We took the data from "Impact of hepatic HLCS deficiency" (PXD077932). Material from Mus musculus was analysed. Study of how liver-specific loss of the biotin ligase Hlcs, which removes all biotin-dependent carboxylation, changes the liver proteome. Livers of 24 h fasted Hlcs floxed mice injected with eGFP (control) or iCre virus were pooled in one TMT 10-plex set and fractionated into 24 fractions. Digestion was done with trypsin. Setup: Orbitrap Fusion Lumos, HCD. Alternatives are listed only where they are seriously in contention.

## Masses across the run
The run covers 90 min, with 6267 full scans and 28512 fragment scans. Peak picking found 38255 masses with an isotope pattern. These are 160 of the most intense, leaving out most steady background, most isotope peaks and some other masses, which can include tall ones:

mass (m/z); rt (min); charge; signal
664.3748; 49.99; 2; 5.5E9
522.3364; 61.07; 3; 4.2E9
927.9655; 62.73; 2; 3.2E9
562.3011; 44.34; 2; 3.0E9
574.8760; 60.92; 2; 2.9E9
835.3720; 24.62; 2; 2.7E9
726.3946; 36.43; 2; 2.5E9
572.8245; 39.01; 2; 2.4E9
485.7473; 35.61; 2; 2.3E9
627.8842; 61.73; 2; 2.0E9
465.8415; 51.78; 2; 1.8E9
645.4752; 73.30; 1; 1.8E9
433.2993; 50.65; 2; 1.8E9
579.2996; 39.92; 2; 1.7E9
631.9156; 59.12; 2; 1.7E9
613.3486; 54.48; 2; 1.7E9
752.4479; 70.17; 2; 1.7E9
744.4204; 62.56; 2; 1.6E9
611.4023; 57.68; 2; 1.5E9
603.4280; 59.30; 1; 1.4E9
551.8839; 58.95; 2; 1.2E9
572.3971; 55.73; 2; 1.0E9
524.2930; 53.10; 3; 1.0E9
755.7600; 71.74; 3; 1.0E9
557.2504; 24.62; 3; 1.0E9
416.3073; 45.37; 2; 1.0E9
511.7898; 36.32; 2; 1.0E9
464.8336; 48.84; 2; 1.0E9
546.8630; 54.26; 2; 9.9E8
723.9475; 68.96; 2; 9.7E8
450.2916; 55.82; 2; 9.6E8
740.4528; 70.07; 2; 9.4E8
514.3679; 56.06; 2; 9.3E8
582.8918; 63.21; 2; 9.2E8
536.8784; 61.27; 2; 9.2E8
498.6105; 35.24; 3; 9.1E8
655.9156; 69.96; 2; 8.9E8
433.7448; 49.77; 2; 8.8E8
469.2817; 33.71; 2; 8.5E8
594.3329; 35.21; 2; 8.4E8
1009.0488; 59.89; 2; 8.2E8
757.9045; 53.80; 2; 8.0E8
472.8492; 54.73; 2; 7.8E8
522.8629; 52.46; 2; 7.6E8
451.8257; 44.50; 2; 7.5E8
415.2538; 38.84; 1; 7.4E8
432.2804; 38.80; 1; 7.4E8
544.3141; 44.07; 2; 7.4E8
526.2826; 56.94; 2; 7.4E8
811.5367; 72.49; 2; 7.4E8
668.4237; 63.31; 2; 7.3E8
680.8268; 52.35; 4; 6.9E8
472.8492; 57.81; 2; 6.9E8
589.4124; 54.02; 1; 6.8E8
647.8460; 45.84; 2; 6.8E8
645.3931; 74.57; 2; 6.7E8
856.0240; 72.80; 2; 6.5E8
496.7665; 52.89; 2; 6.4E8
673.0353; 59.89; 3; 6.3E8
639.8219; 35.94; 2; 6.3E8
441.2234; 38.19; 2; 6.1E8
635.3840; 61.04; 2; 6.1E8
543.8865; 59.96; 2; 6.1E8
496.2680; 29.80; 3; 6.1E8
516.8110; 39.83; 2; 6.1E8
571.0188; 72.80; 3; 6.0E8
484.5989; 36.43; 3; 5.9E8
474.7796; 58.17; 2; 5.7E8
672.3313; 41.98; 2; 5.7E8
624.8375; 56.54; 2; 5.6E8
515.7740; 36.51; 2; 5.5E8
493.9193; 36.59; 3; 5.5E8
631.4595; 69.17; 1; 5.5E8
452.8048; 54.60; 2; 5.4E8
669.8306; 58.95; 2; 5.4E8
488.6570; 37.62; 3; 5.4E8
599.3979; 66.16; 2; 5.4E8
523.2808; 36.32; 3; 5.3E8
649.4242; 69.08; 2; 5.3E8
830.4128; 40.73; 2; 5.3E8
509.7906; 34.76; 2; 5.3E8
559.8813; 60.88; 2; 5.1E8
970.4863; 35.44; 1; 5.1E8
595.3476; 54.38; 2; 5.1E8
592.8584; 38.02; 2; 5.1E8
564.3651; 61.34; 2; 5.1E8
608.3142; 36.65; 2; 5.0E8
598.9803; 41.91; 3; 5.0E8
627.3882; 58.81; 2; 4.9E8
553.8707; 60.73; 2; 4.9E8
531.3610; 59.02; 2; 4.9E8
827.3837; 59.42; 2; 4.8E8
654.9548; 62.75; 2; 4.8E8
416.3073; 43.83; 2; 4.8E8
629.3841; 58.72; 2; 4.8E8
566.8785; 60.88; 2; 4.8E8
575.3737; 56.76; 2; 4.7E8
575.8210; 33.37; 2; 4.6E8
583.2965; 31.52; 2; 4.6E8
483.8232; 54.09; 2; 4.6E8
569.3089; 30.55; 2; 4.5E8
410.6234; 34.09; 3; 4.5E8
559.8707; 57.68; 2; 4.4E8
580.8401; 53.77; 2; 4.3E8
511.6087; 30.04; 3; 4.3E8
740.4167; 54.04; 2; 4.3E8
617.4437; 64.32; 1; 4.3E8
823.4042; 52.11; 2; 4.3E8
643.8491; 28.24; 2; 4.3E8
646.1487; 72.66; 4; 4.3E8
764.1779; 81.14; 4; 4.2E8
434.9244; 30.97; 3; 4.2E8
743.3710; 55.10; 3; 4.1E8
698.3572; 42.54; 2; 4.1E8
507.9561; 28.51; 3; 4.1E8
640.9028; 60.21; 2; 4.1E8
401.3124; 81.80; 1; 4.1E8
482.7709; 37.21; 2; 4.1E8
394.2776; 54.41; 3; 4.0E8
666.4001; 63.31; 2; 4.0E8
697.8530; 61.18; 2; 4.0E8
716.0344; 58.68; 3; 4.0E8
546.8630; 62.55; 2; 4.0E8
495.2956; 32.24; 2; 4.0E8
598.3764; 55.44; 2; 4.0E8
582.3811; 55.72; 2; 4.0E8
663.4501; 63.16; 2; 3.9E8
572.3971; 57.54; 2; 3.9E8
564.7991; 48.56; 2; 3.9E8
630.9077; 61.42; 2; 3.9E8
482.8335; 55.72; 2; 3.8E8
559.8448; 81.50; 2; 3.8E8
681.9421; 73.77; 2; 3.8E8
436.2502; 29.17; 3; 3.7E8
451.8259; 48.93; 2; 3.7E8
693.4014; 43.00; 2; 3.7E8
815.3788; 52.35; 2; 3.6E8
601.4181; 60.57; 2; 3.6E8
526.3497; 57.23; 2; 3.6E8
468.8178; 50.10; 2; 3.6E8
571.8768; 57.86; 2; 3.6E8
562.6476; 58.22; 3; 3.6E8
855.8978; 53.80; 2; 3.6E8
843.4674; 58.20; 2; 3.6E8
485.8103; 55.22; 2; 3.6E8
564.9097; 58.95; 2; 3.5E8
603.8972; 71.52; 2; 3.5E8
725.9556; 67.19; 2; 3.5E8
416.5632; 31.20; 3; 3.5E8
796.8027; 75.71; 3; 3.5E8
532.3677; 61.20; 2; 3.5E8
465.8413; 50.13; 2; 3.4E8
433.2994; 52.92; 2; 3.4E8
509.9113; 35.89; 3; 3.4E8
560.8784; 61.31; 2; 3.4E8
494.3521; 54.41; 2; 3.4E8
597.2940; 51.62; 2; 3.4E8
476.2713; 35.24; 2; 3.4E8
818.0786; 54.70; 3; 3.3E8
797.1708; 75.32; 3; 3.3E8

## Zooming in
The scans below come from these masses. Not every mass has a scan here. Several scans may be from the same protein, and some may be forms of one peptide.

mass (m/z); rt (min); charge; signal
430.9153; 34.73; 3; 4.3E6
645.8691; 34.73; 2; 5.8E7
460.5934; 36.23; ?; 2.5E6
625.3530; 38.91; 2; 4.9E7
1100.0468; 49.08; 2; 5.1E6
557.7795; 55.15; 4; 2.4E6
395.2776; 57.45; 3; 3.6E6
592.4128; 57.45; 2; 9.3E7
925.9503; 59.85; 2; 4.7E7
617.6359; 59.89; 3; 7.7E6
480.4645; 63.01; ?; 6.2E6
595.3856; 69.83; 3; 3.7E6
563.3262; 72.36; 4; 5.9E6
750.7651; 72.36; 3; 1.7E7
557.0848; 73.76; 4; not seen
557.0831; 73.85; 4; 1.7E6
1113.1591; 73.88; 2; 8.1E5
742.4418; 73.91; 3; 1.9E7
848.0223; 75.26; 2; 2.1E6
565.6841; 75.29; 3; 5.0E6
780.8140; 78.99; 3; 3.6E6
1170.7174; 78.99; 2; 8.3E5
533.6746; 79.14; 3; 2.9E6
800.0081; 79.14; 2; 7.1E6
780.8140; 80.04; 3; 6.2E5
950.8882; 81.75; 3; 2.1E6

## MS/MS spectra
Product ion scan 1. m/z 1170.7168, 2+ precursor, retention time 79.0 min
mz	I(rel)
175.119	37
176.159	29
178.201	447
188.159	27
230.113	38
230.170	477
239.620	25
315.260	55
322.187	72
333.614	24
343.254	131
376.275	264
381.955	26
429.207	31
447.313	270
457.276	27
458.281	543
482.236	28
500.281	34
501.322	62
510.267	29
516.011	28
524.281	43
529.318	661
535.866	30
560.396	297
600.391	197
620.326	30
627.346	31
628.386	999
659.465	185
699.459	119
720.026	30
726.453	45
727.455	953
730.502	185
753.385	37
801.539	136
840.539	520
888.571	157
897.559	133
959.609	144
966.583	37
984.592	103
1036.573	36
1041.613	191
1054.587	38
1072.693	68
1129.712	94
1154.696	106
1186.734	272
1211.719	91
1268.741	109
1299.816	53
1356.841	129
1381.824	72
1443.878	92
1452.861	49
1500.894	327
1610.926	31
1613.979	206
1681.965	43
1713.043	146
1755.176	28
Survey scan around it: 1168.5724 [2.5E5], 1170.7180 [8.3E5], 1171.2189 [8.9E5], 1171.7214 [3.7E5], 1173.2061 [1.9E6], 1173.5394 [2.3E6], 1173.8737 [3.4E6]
First choice: [+229.1629]-LDAVVIGSGIGGLASAAVLAK[+229.1629]
Confidence: 99%
Not ruled out: none
Peak identities: {"internal-ASA": 230.113, "intact tag": 230.170, "a1": 315.260, "b1": 343.254, "y1": 376.275, "y2": 447.313, "b2": 458.281, "a3": 501.322, "b3": 529.318, "y3": 560.396, "a4": 600.391, "b4": 628.386, "y4": 659.465, "a5": 699.459, "b5": 727.455, "y5": 730.502, "y6": 801.539, "b6": 840.539, "y7": 888.571, "b7": 897.559, "y8": 959.609, "b8-H2O": 966.583, "b8": 984.592, "b9": 1041.613, "y9": 1072.693, "y10": 1129.712, "b10": 1154.696, "y11": 1186.734, "b11": 1211.719, "b12": 1268.741, "y12": 1299.816, "y13": 1356.841, "b13": 1381.824, "y14": 1443.878, "b14": 1452.861, "y15": 1500.894, "b16": 1610.926, "y16": 1613.979, "b17": 1681.965, "y17": 1713.043}

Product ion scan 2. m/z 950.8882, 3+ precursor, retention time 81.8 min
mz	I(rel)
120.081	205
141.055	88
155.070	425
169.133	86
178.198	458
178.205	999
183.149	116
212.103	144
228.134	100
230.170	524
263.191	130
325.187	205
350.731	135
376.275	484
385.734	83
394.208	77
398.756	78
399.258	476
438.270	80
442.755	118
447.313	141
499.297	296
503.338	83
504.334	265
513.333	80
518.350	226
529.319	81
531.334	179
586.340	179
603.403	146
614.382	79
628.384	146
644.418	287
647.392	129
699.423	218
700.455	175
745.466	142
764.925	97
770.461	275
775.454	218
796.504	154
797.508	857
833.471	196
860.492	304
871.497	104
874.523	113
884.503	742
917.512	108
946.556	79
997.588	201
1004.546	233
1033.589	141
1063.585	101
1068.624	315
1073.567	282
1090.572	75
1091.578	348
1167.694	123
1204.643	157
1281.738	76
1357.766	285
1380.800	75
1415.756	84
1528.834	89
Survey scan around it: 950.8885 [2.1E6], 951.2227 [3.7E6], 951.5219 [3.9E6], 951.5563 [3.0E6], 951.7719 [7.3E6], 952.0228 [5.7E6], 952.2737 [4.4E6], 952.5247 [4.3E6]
First choice: [+229.1629]-LNEIANLAVNVIPNLSLWEAAK[+229.1629]
Confidence: 99%
Not ruled out: none
Peak identities: {"intact tag": 230.170, "internal-IPN": 325.187, "y1": 376.275, "internal-IPNL": 438.270, "y2": 447.313, "y3": 518.350, "b3": 586.340, "y4": 647.392, "b4": 699.423, "b5": 770.461, "y5": 833.471, "b6": 884.503, "y6": 946.556, "b7": 997.588, "y7": 1033.589, "b8": 1068.624, "b9": 1167.694, "b10": 1281.738, "y10": 1357.766, "b11": 1380.800}

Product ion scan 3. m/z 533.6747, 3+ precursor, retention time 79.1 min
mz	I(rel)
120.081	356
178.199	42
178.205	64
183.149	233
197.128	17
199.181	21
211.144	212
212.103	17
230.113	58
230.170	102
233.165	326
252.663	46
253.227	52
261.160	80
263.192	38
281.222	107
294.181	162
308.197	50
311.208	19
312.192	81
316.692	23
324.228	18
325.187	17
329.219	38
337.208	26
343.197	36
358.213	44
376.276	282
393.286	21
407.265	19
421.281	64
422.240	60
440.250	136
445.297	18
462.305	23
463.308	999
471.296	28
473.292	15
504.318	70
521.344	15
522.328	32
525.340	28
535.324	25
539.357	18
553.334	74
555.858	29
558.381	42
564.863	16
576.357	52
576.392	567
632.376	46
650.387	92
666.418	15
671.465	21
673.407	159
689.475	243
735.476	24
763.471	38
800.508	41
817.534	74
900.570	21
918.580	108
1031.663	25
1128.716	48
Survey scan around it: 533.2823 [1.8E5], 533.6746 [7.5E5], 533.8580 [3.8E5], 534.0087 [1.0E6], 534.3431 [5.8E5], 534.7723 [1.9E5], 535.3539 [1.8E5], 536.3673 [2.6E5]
First choice: FLPLPLTQLLSK[+229.1629]
Confidence: 99%
Not ruled out: none
Peak identities: {"imm. F": 120.081, "internal-LP-CO": 183.149, "internal-LP": 211.144, "internal-TQ-H2O": 212.103, "internal-TQ": 230.113, "intact tag": 230.170, "a2": 233.165, "b2": 261.160, "internal-PLT-H2O": 294.181, "internal-PLP": 308.197, "internal-PLT": 312.192, "internal-LPL": 324.228, "internal-LTQ-H2O": 325.187, "internal-LTQ": 343.197, "b3": 358.213, "y1": 376.276, "internal-LPLP": 421.281, "internal-PLTQ": 440.250, "y2-H2O": 445.297, "y2": 463.308, "b4": 471.296, "internal-PLPLT": 522.328, "internal-PLTQL": 553.334, "y8-H2O++": 555.858, "y3-H2O": 558.381, "y8++": 564.863, "y3": 576.392, "internal-PLPLTQ": 650.387, "internal-PLTQLL": 666.418, "y4-H2O": 671.465, "y4": 689.475, "y5-NH3": 800.508, "y5": 817.534, "y6-H2O": 900.570, "y6": 918.580, "y7": 1031.663, "y8": 1128.716}

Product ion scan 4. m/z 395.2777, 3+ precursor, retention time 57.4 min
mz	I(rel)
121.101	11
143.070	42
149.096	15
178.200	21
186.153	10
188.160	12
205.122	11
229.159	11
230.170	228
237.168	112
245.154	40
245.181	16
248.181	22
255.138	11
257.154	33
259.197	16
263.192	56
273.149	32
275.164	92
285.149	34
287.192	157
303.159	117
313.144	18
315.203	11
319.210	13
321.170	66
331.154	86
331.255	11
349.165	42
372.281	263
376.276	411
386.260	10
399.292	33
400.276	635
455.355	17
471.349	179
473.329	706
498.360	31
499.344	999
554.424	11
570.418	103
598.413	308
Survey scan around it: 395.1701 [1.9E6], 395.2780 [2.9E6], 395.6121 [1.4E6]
First choice: [+229.1629]-GIVVIPK[+229.1629]
Confidence: 85%
Not ruled out: [+229.1629]-GLVVLPK[+229.1629] 10%
The I/L forms fit the peaks equally well.
Peak identities, assuming the first: {"intact tag": 230.170, "y2++": 237.168, "a1": 259.197, "b1": 287.192, "a2": 372.281, "y1": 376.276, "b2": 400.276, "a3": 471.349, "y2": 473.329, "b3": 499.344, "a4": 570.418, "b4": 598.413}

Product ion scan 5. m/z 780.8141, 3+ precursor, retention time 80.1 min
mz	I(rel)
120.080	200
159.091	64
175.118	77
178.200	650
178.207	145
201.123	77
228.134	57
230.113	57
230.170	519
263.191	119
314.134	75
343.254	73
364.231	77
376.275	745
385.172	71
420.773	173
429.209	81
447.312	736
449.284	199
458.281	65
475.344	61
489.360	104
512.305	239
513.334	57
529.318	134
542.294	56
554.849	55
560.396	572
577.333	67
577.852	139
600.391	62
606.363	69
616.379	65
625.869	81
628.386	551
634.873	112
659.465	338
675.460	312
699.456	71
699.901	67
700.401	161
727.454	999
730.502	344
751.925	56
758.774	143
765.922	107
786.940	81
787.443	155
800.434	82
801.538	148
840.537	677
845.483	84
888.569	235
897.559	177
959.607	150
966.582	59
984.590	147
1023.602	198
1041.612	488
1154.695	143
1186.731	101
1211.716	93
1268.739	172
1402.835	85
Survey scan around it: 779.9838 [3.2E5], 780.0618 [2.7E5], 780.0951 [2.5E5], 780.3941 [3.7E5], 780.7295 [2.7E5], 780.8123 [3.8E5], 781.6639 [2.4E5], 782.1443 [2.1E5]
The same neutral mass as scan 1, in a different charge state. The peaks in common include scan 1's y2, y3, y4, y5, y6, y7, y8 and y11.
First choice: [+229.1629]-LDAVVIGSGIGGLASAAVLAK[+229.1629]
Confidence: 99%
Not ruled out: none
Peak identities: {"internal-GIG": 228.134, "internal-ASA": 230.113, "intact tag": 230.170, "b1": 343.254, "y1": 376.275, "y2": 447.312, "b2": 458.281, "b3": 529.318, "y3": 560.396, "a4": 600.391, "b4": 628.386, "y4": 659.465, "a5": 699.456, "b5": 727.454, "y5": 730.502, "y6": 801.538, "b6": 840.537, "y7": 888.569, "b7": 897.559, "y8": 959.607, "b8-H2O": 966.582, "b8": 984.590, "b9-H2O": 1023.602, "b9": 1041.612, "b10": 1154.695, "y11": 1186.731, "b11": 1211.716, "b12": 1268.739}

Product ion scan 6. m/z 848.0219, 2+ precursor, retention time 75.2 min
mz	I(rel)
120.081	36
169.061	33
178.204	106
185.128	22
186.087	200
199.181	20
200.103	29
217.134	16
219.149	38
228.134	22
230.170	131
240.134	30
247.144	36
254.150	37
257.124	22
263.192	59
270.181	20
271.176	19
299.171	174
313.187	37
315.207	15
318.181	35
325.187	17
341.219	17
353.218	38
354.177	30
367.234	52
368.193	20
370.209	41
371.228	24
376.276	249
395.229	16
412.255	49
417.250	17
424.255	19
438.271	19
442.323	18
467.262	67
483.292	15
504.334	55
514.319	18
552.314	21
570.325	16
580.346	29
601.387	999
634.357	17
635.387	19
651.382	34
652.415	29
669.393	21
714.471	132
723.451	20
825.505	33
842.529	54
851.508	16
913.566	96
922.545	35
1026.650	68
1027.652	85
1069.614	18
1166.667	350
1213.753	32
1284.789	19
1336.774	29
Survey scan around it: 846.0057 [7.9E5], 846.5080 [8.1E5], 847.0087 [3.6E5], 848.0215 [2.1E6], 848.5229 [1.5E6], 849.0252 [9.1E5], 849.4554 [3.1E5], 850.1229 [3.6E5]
First choice: ANLIASVLAQIPQK[+229.1629]
Confidence: 99%
Not ruled out: none
Peak identities: {"b2-NH3": 169.061, "internal-IA": 185.128, "b2": 186.087, "internal-AQ": 200.103, "internal-NL": 228.134, "intact tag": 230.170, "a3": 271.176, "b3": 299.171, "internal-LAQ": 313.187, "internal-NLI": 341.219, "internal-IASV": 371.228, "y1": 376.276, "b4-NH3": 395.229, "b4": 412.255, "internal-QIPQ": 467.262, "b5": 483.292, "y2": 504.334, "b6-H2O": 552.314, "b6": 570.325, "y3": 601.387, "b7-H2O": 651.382, "b7": 669.393, "y4": 714.471, "y5-NH3": 825.505, "y5": 842.529, "y6": 913.566, "y7": 1026.650, "y7 isotope": 1027.652}

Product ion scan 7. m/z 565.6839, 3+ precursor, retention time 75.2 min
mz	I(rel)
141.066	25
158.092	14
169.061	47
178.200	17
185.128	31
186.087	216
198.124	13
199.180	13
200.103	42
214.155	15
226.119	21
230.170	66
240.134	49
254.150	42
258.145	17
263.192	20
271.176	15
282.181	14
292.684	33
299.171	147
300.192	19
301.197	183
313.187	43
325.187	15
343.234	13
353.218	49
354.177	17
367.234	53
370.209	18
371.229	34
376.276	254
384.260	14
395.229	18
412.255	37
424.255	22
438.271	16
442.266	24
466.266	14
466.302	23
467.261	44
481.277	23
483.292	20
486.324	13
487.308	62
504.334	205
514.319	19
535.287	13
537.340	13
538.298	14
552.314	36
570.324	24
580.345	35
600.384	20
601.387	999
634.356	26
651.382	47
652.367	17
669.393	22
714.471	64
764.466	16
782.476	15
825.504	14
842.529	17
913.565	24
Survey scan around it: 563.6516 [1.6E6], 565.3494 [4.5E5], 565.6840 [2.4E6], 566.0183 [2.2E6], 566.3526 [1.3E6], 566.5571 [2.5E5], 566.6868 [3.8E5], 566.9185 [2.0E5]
The same neutral mass as scan 6, at another charge and at about the same time. Recurring here: that scan's b6, b7, y1, y2, y3, y4, y5 and y6.
First choice: ANLIASVLAQIPQK[+229.1629]
Confidence: 99%
Not ruled out: none
Peak identities: {"a2": 158.092, "b2-NH3": 169.061, "internal-IA": 185.128, "b2": 186.087, "internal-PQ-CO": 198.124, "internal-AQ": 200.103, "internal-PQ": 226.119, "intact tag": 230.170, "internal-ASV-H2O": 240.134, "internal-ASV": 258.145, "a3": 271.176, "internal-SVL-H2O": 282.181, "y3-NH3++": 292.684, "b3": 299.171, "internal-SVL": 300.192, "y3++": 301.197, "internal-LAQ": 313.187, "internal-IASV": 371.229, "y1": 376.276, "a4": 384.260, "b4-NH3": 395.229, "b4": 412.255, "b5-NH3": 466.266, "internal-QIPQ": 467.261, "b5": 483.292, "y2-H2O": 486.324, "y2-NH3": 487.308, "y2": 504.334, "b6-H2O": 552.314, "b6": 570.324, "y3": 601.387, "b7-H2O": 651.382, "b7-NH3": 652.367, "b7": 669.393, "y4": 714.471, "b8-H2O": 764.466, "b8": 782.476, "y5-NH3": 825.504, "y5": 842.529, "y6": 913.565}

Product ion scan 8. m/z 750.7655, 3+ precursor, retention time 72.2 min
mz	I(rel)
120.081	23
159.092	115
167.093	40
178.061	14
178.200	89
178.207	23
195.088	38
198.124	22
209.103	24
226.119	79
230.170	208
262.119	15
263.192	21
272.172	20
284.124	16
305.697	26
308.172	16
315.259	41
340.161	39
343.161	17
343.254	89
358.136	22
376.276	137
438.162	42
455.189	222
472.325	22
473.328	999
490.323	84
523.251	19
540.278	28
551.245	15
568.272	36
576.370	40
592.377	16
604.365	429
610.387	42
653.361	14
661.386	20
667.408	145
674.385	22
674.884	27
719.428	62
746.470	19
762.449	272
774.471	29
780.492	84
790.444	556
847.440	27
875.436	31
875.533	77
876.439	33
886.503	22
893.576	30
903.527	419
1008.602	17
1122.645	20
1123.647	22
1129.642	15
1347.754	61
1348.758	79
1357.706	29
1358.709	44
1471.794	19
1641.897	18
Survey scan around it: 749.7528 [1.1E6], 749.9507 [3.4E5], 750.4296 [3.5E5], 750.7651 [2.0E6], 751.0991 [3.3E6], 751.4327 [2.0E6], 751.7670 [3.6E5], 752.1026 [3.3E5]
First choice: [+229.1629]-LFNWIPQNDLLGHPK[+229.1629]
Confidence: 99%
Not ruled out: none
Peak identities: {"imm. F": 120.081, "imm. W": 159.092, "internal-GH-CO": 167.093, "internal-GH": 195.088, "internal-PQ-CO": 198.124, "internal-PQ": 226.119, "intact tag": 230.170, "internal-FN": 262.119, "y3++": 305.697, "internal-LGH": 308.172, "a1": 315.259, "internal-PQN": 340.161, "internal-NDL": 343.161, "b1": 343.254, "internal-QND": 358.136, "y1": 376.276, "internal-PQND": 455.189, "y2": 473.328, "b2": 490.323, "internal-PQNDL": 568.272, "a3": 576.370, "y3-H2O": 592.377, "b3": 604.365, "y3": 610.387, "y4": 667.408, "y10++": 674.385, "y10++ isotope": 674.884, "a4": 762.449, "y5": 780.492, "b4": 790.444, "a5": 875.533, "b5-NH3": 886.503, "y6": 893.576, "b5": 903.527, "y7": 1008.602, "y8": 1122.645, "y8 isotope": 1123.647, "y10": 1347.754, "y10 isotope": 1348.758, "b9": 1357.706, "b9 isotope": 1358.709}

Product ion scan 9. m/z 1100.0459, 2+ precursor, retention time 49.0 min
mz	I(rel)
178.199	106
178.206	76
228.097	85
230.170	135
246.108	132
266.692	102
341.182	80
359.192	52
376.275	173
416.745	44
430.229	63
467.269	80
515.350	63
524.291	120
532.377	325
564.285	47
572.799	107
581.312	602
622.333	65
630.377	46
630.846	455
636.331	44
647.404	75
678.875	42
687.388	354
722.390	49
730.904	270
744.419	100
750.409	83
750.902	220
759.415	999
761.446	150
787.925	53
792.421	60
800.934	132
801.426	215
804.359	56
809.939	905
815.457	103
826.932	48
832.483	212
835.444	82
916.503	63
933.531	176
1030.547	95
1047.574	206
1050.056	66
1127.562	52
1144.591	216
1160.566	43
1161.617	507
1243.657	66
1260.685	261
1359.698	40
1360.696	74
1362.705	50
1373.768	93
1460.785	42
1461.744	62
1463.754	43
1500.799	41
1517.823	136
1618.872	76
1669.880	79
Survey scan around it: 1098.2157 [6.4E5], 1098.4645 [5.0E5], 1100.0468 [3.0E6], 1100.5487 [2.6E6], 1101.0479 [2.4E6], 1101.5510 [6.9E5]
First choice: unassigned

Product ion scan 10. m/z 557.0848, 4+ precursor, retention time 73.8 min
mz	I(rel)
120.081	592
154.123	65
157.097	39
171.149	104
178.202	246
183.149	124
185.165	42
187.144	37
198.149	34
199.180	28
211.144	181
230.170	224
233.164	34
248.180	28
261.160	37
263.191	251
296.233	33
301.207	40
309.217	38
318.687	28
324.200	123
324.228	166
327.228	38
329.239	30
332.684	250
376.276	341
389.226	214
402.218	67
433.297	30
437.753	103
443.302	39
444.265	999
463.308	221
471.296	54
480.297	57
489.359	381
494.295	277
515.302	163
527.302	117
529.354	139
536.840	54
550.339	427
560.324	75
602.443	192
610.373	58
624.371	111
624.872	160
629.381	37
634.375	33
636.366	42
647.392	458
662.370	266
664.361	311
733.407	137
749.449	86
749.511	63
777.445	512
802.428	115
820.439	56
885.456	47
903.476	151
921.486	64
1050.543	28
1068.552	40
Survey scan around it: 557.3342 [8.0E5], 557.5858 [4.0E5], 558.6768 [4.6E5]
First choice: [+229.1629]-APEHIPLLFIAFPSSK[+229.1629]
Confidence: 99%
Not ruled out: none
Peak identities: {"imm. F": 120.081, "internal-IP-CO": 183.149, "internal-IP": 211.144, "intact tag": 230.170, "internal-LF-CO": 233.164, "internal-LF": 261.160, "b1": 301.207, "y4++": 324.200, "internal-IPL": 324.228, "b4++": 332.684, "y1": 376.276, "b5++": 389.226, "b6++": 437.753, "y2": 463.308, "internal-PLLF": 471.296, "b7++": 494.295, "b3": 527.302, "y3": 550.339, "b9++": 624.371, "b9++ isotope": 624.872, "y4-H2O": 629.381, "a4": 636.366, "y4": 647.392, "b4": 664.361, "a5": 749.449, "b5": 777.445}

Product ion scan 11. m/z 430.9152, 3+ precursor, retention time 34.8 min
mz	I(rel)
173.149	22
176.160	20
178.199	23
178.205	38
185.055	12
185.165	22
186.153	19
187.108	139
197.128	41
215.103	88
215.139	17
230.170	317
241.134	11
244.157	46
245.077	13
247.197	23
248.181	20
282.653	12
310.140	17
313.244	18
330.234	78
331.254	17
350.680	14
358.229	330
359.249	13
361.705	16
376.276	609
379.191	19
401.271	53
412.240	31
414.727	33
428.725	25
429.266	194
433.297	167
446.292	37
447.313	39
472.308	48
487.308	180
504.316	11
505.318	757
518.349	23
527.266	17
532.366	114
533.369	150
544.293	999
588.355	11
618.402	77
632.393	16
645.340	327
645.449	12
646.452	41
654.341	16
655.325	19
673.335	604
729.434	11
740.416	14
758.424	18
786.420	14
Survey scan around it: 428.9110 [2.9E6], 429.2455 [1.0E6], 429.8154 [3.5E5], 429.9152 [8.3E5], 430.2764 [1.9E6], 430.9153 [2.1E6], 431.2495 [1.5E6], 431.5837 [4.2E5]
First choice: [+229.1629]-QADEIEK[+229.1629]
Confidence: 99%
Not ruled out: none
Peak identities: {"intact tag": 230.170, "y2-H2O++": 244.157, "internal-DE": 245.077, "a1": 330.234, "b1": 358.229, "y1-NH3": 359.249, "y1": 376.276, "a2": 401.271, "b2-NH3": 412.240, "b2": 429.266, "y2-H2O": 487.308, "y2": 505.318, "b3-NH3": 527.266, "b3": 544.293, "y3": 618.402, "a4": 645.340, "b4-H2O": 655.325, "b4": 673.335, "y4-H2O": 729.434, "a5": 758.424, "b5": 786.420}

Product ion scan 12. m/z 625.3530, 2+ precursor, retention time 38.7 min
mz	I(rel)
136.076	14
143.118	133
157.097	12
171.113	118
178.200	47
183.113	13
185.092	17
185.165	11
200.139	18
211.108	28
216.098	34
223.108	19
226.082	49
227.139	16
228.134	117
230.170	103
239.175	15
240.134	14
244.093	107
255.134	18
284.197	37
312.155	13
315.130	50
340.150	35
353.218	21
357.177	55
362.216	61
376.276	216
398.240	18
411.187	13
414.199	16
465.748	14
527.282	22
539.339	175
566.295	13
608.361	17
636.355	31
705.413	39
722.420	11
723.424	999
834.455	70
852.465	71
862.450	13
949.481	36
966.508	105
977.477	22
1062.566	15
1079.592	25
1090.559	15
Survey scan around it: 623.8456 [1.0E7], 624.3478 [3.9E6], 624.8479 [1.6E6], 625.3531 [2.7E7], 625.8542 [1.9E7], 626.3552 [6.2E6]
First choice: AVINEPSYK[+229.1629]
Confidence: 99%
Not ruled out: none
Peak identities: {"imm. Y": 136.076, "a2": 143.118, "internal-PS-CO": 157.097, "b2": 171.113, "internal-PS": 185.092, "internal-IN-CO": 200.139, "internal-NE-CO": 216.098, "internal-NE-H2O": 226.082, "internal-IN": 228.134, "intact tag": 230.170, "internal-NE": 244.093, "b3": 284.197, "internal-INE": 357.177, "y4++": 362.216, "y1": 376.276, "b4": 398.240, "b5": 527.282, "y2": 539.339, "y3-H2O": 608.361, "y4-H2O": 705.413, "y4": 723.424, "y5-H2O": 834.455, "y5": 852.465, "y6-NH3": 949.481, "y6": 966.508, "y7-NH3": 1062.566, "y7": 1079.592}

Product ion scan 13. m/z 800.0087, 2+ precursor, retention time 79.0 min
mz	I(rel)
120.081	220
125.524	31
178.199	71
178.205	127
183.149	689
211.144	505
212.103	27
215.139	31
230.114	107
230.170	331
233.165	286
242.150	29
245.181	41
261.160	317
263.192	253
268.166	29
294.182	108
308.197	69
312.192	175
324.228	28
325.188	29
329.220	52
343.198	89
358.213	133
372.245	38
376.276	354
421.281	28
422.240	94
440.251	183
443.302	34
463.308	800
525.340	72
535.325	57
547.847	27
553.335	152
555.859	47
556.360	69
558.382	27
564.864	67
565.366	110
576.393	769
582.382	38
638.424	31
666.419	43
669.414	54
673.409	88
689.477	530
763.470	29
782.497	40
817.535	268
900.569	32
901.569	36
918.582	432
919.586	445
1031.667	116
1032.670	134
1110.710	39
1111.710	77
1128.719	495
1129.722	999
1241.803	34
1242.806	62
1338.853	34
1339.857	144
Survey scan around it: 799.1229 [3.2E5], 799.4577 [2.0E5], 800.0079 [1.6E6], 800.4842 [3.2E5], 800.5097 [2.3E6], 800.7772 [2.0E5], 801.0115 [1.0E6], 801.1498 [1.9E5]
The same neutral mass as scan 3, in a different charge state and at about the same time. The peaks in common include that scan's y2, y3, y4, y5, y6, y7, y8 and y8++.
First choice: FLPLPLTQLLSK[+229.1629]
Confidence: 99%
Not ruled out: none
Peak identities: {"imm. F": 120.081, "internal-LP-CO": 183.149, "internal-LP": 211.144, "internal-TQ-H2O": 212.103, "internal-LT": 215.139, "internal-TQ": 230.114, "intact tag": 230.170, "a2": 233.165, "internal-QL": 242.150, "b2": 261.160, "internal-PLT-H2O": 294.182, "internal-PLP": 308.197, "internal-PLT": 312.192, "internal-LPL": 324.228, "internal-LTQ-H2O": 325.188, "internal-LTQ": 343.198, "b3": 358.213, "y1": 376.276, "internal-LPLP": 421.281, "internal-PLTQ": 440.251, "y2": 463.308, "internal-PLTQL": 553.335, "y8-H2O++": 555.859, "y3-H2O": 558.382, "y8++": 564.864, "y3": 576.393, "internal-PLTQLL": 666.419, "y4": 689.477, "y5": 817.535, "y6-H2O": 900.569, "y6-H2O isotope": 901.569, "y6": 918.582, "y6 isotope": 919.586, "y7": 1031.667, "y7 isotope": 1032.670, "y8-H2O": 1110.710, "y8": 1128.719, "y9": 1241.803, "y10": 1338.853}

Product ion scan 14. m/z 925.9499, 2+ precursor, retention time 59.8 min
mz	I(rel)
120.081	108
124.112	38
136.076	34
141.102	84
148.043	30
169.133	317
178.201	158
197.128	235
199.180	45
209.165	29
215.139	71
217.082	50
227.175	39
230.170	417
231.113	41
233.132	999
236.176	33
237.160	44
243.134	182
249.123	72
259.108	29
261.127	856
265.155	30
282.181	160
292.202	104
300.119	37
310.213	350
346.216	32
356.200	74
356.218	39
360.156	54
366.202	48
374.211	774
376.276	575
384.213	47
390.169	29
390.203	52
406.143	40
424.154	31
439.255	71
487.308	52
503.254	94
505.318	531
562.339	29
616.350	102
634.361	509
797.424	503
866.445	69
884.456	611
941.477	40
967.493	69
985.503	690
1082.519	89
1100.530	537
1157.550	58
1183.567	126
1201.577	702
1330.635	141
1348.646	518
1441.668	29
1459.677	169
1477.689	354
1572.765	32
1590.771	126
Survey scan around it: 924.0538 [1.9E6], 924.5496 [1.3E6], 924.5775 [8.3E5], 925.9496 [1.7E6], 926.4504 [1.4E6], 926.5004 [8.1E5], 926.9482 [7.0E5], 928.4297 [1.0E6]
First choice: M[+15.9949]LLEFTDTSYEEK[+229.1629]
Confidence: 99%
Not ruled out: none
Peak identities: {"imm. F": 120.081, "imm. Y": 136.076, "b2-CH4SO": 197.128, "internal-LL-CO": 199.180, "internal-LE-CO": 215.139, "internal-TD": 217.082, "internal-LL": 227.175, "intact tag": 230.170, "internal-FT-H2O": 231.113, "a2": 233.132, "internal-LE": 243.134, "internal-FT": 249.123, "b2": 261.127, "b3-CH4SO": 310.213, "a3": 346.216, "b3-H2O": 356.200, "internal-LLE": 356.218, "b3": 374.211, "y1": 376.276, "internal-LEF": 390.203, "b4-CH4SO": 439.255, "y2-H2O": 487.308, "b4": 503.254, "y2": 505.318, "y3-H2O": 616.350, "y3": 634.361, "y4": 797.424, "y5-H2O": 866.445, "y5": 884.456, "y6-H2O": 967.493, "y6": 985.503, "y7-H2O": 1082.519, "y7": 1100.530, "y8-H2O": 1183.567, "y8": 1201.577, "y9-H2O": 1330.635, "y9": 1348.646, "y10-H2O": 1459.677, "y10": 1477.689, "y11-H2O": 1572.765, "y11": 1590.771}

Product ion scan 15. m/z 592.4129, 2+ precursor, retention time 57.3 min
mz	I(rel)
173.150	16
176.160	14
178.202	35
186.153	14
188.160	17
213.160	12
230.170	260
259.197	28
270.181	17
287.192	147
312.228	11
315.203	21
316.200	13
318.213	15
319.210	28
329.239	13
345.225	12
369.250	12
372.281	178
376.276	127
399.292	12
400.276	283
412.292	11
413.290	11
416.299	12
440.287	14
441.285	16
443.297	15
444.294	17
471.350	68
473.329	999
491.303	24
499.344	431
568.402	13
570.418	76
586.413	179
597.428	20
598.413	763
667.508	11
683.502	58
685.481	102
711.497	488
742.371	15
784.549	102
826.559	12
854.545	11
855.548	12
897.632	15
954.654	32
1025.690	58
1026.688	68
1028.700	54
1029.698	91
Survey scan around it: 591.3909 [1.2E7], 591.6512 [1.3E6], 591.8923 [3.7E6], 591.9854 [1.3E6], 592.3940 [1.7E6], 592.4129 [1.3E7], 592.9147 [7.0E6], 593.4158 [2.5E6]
Same neutral mass as scan 4, at another charge and at about the same time. Shared peaks include that scan's b1, b2, b3, b4, y1 and y2.
First choice: [+229.1629]-GIVVIPK[+229.1629]
Confidence: 85%
Not ruled out: [+229.1629]-GLVVLPK[+229.1629] 10%
The I/L forms fit the peaks equally well.
Peak identities, assuming the first: {"internal-IV": 213.160, "intact tag": 230.170, "a1": 259.197, "b1": 287.192, "internal-IVV": 312.228, "a2": 372.281, "y1": 376.276, "b2": 400.276, "a3": 471.350, "y2": 473.329, "b3": 499.344, "y3-H2O": 568.402, "a4": 570.418, "y3": 586.413, "b4": 598.413, "a5": 683.502, "y4": 685.481, "b5": 711.497, "y5": 784.549, "y6": 897.632}

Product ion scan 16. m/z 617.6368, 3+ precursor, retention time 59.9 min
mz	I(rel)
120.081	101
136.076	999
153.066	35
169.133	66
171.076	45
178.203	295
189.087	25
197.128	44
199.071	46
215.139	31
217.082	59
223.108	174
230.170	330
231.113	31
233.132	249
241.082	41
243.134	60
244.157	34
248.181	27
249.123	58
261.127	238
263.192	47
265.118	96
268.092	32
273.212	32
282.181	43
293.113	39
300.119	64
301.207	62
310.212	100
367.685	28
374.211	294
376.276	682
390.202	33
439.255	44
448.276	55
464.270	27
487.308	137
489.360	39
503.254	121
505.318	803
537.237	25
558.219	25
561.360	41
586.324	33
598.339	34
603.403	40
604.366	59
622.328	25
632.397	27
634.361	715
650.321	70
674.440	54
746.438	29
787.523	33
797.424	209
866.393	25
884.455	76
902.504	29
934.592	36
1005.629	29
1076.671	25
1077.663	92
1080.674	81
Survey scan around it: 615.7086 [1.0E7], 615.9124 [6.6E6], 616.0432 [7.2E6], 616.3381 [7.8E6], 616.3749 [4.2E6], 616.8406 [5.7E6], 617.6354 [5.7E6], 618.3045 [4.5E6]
The same neutral mass as scan 14, in a different charge state and at about the same time. Recurring here: scan 14's b2, b3, b4, y1, y2, y3, y4 and y5.
First choice: M[+15.9949]LLEFTDTSYEEK[+229.1629]
Confidence: 99%
Not ruled out: none
Peak identities: {"imm. F": 120.081, "imm. Y": 136.076, "internal-TS-H2O": 171.076, "internal-TS": 189.087, "b2-CH4SO": 197.128, "internal-TD-H2O": 199.071, "internal-LE-CO": 215.139, "internal-TD": 217.082, "intact tag": 230.170, "internal-FT-H2O": 231.113, "a2": 233.132, "internal-LE": 243.134, "y2-H2O++": 244.157, "internal-FT": 249.123, "b2": 261.127, "internal-YE-CO": 265.118, "internal-YE": 293.113, "b3-CH4SO": 310.212, "b3": 374.211, "y1": 376.276, "internal-LEF": 390.202, "b4-CH4SO": 439.255, "y2-H2O": 487.308, "b4": 503.254, "y2": 505.318, "b5-CH4SO": 586.324, "a5": 622.328, "y3": 634.361, "b5": 650.321, "y4": 797.424, "b7": 866.393, "y5": 884.455}

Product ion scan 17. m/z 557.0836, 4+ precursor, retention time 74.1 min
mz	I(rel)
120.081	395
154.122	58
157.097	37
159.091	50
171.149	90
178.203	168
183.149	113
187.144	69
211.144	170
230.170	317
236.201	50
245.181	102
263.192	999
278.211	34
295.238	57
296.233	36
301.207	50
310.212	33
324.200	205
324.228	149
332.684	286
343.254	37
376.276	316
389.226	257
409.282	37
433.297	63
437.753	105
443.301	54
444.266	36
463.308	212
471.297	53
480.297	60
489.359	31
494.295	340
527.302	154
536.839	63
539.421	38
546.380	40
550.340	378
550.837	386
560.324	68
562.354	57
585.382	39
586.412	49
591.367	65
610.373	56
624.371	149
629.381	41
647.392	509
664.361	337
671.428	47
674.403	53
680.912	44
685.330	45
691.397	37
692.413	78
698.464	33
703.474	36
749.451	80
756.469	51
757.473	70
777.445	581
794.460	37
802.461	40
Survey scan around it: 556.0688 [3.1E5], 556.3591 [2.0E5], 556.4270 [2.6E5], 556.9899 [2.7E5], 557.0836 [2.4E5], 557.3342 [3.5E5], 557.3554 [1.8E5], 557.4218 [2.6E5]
Same precursor as scan 10 and at about the same time. Recurring here: scan 10's b6++, b7++, b9++, y1, y2, y3, y4 and y4++.
First choice: [+229.1629]-APEHIPLLFIAFPSSK[+229.1629]
Confidence: 99%
Not ruled out: none
Peak identities: {"imm. F": 120.081, "internal-IP-CO": 183.149, "internal-IP": 211.144, "intact tag": 230.170, "b1": 301.207, "y4++": 324.200, "internal-IPL": 324.228, "b4++": 332.684, "y1": 376.276, "b5++": 389.226, "b6++": 437.753, "y2": 463.308, "internal-PLLF": 471.297, "b7++": 494.295, "b3": 527.302, "y3": 550.340, "b8++": 550.837, "b9++": 624.371, "y4-H2O": 629.381, "y4": 647.392, "b4": 664.361, "b10++": 680.912, "a5": 749.451, "b5": 777.445, "y5": 794.460}

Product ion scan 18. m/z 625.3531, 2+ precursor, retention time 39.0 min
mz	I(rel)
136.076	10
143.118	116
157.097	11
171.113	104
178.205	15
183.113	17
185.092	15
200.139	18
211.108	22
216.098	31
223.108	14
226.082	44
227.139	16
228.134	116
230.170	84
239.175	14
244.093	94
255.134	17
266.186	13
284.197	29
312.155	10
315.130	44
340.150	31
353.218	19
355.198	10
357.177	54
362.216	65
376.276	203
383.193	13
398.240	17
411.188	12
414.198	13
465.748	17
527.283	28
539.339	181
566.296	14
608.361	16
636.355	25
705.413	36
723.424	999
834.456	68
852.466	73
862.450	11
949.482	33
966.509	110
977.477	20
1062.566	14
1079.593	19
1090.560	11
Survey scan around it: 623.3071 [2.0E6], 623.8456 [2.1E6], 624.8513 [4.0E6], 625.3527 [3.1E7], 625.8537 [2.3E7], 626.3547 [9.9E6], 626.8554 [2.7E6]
Same precursor as scan 12 and at about the same time. Recurring here: scan 12's b5, y1, y2, y4, y4++, y5, y6 and y7.
First choice: AVINEPSYK[+229.1629]
Confidence: 99%
Not ruled out: none
Peak identities: {"imm. Y": 136.076, "a2": 143.118, "internal-PS-CO": 157.097, "b2": 171.113, "internal-PS": 185.092, "internal-IN-CO": 200.139, "internal-NE-CO": 216.098, "internal-NE-H2O": 226.082, "internal-IN": 228.134, "intact tag": 230.170, "internal-NE": 244.093, "b3-H2O": 266.186, "b3": 284.197, "internal-INE": 357.177, "y4++": 362.216, "y1": 376.276, "b4": 398.240, "b5": 527.283, "y2": 539.339, "y3-H2O": 608.361, "y4-H2O": 705.413, "y4": 723.424, "y5-H2O": 834.456, "y5": 852.466, "y6-NH3": 949.482, "y6": 966.509, "y7-NH3": 1062.566, "y7": 1079.593}

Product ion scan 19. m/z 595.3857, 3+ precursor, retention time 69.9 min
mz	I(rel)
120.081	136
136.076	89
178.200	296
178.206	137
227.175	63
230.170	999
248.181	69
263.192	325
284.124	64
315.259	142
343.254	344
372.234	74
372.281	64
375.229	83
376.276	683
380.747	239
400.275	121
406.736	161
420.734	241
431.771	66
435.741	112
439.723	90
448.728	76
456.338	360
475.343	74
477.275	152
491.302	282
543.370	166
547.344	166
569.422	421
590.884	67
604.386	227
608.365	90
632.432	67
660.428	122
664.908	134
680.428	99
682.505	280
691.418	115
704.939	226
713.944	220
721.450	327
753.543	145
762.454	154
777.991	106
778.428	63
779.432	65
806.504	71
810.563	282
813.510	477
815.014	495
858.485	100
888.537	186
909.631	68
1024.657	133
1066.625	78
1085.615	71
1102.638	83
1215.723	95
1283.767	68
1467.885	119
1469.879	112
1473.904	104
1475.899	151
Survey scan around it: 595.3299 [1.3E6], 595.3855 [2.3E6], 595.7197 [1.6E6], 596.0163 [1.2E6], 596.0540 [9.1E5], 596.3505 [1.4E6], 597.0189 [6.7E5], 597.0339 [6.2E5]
First choice: [+229.1629]-LLLLAGVDRLDK[+229.1629]
Confidence: 99%
Not ruled out: none
Peak identities: {"internal-LL": 227.175, "intact tag": 230.170, "a1": 315.259, "b1": 343.254, "y4-NH3++": 372.234, "y1": 376.276, "y4++": 380.747, "b2": 456.338, "y2": 491.302, "b3": 569.422, "b9++": 590.884, "y3": 604.386, "y9++": 608.365, "y10++": 664.908, "b4": 682.505, "b11++": 704.939, "y11++": 721.450, "b5": 753.543, "b6": 810.563, "y5-NH3": 858.485, "b7": 909.631, "b8": 1024.657, "y8-NH3": 1085.615, "y8": 1102.638, "y9": 1215.723}

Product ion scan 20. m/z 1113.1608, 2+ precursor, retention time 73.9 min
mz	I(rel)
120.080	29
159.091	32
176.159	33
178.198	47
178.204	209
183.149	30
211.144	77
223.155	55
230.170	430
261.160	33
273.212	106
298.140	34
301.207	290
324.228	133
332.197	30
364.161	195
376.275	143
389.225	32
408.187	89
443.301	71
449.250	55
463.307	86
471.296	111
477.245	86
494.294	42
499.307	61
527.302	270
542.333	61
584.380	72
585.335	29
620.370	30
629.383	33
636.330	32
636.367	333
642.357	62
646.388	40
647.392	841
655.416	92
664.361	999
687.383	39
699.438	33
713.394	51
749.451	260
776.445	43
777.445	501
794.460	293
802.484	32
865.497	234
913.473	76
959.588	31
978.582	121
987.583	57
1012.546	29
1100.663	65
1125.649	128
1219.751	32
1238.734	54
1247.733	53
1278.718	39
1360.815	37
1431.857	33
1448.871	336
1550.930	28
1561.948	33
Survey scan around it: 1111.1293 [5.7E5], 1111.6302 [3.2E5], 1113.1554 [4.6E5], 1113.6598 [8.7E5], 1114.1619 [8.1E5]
The same neutral mass as scan 17, at another charge and at about the same time. Recurring here: that scan's b1, b3, b4, b5, y1, y2, y4 and y5.
First choice: [+229.1629]-APEHIPLLFIAFPSSK[+229.1629]
Confidence: 99%
Not ruled out: none
Peak identities: {"imm. F": 120.080, "internal-IP-CO": 183.149, "internal-IP": 211.144, "intact tag": 230.170, "internal-LF": 261.160, "a1": 273.212, "b1": 301.207, "internal-IPL": 324.228, "internal-FIA": 332.197, "internal-PEH": 364.161, "y1": 376.275, "y2": 463.307, "internal-PLLF": 471.296, "internal-PEHI": 477.245, "a3": 499.307, "b3": 527.302, "internal-PLLFI": 584.380, "y4-H2O": 629.383, "a4": 636.367, "y4": 647.392, "internal-PLLFIA": 655.416, "b4": 664.361, "internal-PEHIPL": 687.383, "a5": 749.451, "y5-H2O": 776.445, "b5": 777.445, "y5": 794.460, "y6": 865.497, "a7": 959.588, "y7": 978.582, "b7": 987.583, "b8": 1100.663, "y8": 1125.649, "y9": 1238.734, "b9": 1247.733, "b10": 1360.815, "b11": 1431.857, "y11": 1448.871, "y12": 1561.948}

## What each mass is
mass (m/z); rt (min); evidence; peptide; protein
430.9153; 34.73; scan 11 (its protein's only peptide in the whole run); [+229.1629]-QADEIEK[+229.1629]; Arpc4 (rests on one peptide)
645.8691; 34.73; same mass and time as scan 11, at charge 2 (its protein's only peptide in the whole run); [+229.1629]-QADEIEK[+229.1629]; Arpc4 (rests on one peptide)
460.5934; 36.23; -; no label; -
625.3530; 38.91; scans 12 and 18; AVINEPSYK[+229.1629]; Ugt2a3
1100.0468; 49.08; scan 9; no label; -
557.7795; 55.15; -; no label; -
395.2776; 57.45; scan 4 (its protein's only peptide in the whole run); [+229.1629]-GIVVIPK[+229.1629]; Akr1d1 (rests on one peptide)
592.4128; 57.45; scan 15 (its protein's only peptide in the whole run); [+229.1629]-GIVVIPK[+229.1629]; Akr1d1 (rests on one peptide)
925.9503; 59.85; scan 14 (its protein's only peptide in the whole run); M[+15.9949]LLEFTDTSYEEK[+229.1629]; Gstm5 (rests on one peptide)
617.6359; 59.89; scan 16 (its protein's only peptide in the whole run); M[+15.9949]LLEFTDTSYEEK[+229.1629]; Gstm5 (rests on one peptide)
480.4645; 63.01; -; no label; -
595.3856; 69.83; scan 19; [+229.1629]-LLLLAGVDRLDK[+229.1629]; Ppme1
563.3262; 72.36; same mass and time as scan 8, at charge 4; [+229.1629]-LFNWIPQNDLLGHPK[+229.1629]; Ugt2a3
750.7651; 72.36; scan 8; [+229.1629]-LFNWIPQNDLLGHPK[+229.1629]; Ugt2a3
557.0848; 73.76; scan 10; [+229.1629]-APEHIPLLFIAFPSSK[+229.1629]; Retsat
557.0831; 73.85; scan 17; [+229.1629]-APEHIPLLFIAFPSSK[+229.1629]; Retsat
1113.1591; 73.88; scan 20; [+229.1629]-APEHIPLLFIAFPSSK[+229.1629]; Retsat
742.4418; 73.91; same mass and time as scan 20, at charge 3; [+229.1629]-APEHIPLLFIAFPSSK[+229.1629]; Retsat
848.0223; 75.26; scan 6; ANLIASVLAQIPQK[+229.1629]; Ugt2a3
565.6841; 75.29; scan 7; ANLIASVLAQIPQK[+229.1629]; Ugt2a3
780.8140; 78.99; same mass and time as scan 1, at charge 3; [+229.1629]-LDAVVIGSGIGGLASAAVLAK[+229.1629]; Retsat
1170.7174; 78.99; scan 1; [+229.1629]-LDAVVIGSGIGGLASAAVLAK[+229.1629]; Retsat
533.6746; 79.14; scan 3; FLPLPLTQLLSK[+229.1629]; Retsat
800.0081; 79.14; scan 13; FLPLPLTQLLSK[+229.1629]; Retsat
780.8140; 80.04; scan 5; [+229.1629]-LDAVVIGSGIGGLASAAVLAK[+229.1629]; Retsat
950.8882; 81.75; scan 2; [+229.1629]-LNEIANLAVNVIPNLSLWEAAK[+229.1629]; Ugt2a3

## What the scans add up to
- Scans 1, 3, 5, 10, 13, 17 and 20: 3 peptides of All-trans-retinol 13,14-reductase (Retsat, Q64FW2). These scans cover residues 67-87, 212-223 and 430-445 of its 609 residues.
- Scans 2, 6, 7, 8, 12 and 18: 4 peptides of UDP-glucuronosyltransferase 2A3 (Ugt2a3, Q8BWQ1). These scans cover residues 89-110, 321-334, 353-367 and 431-439 of its 534 residues.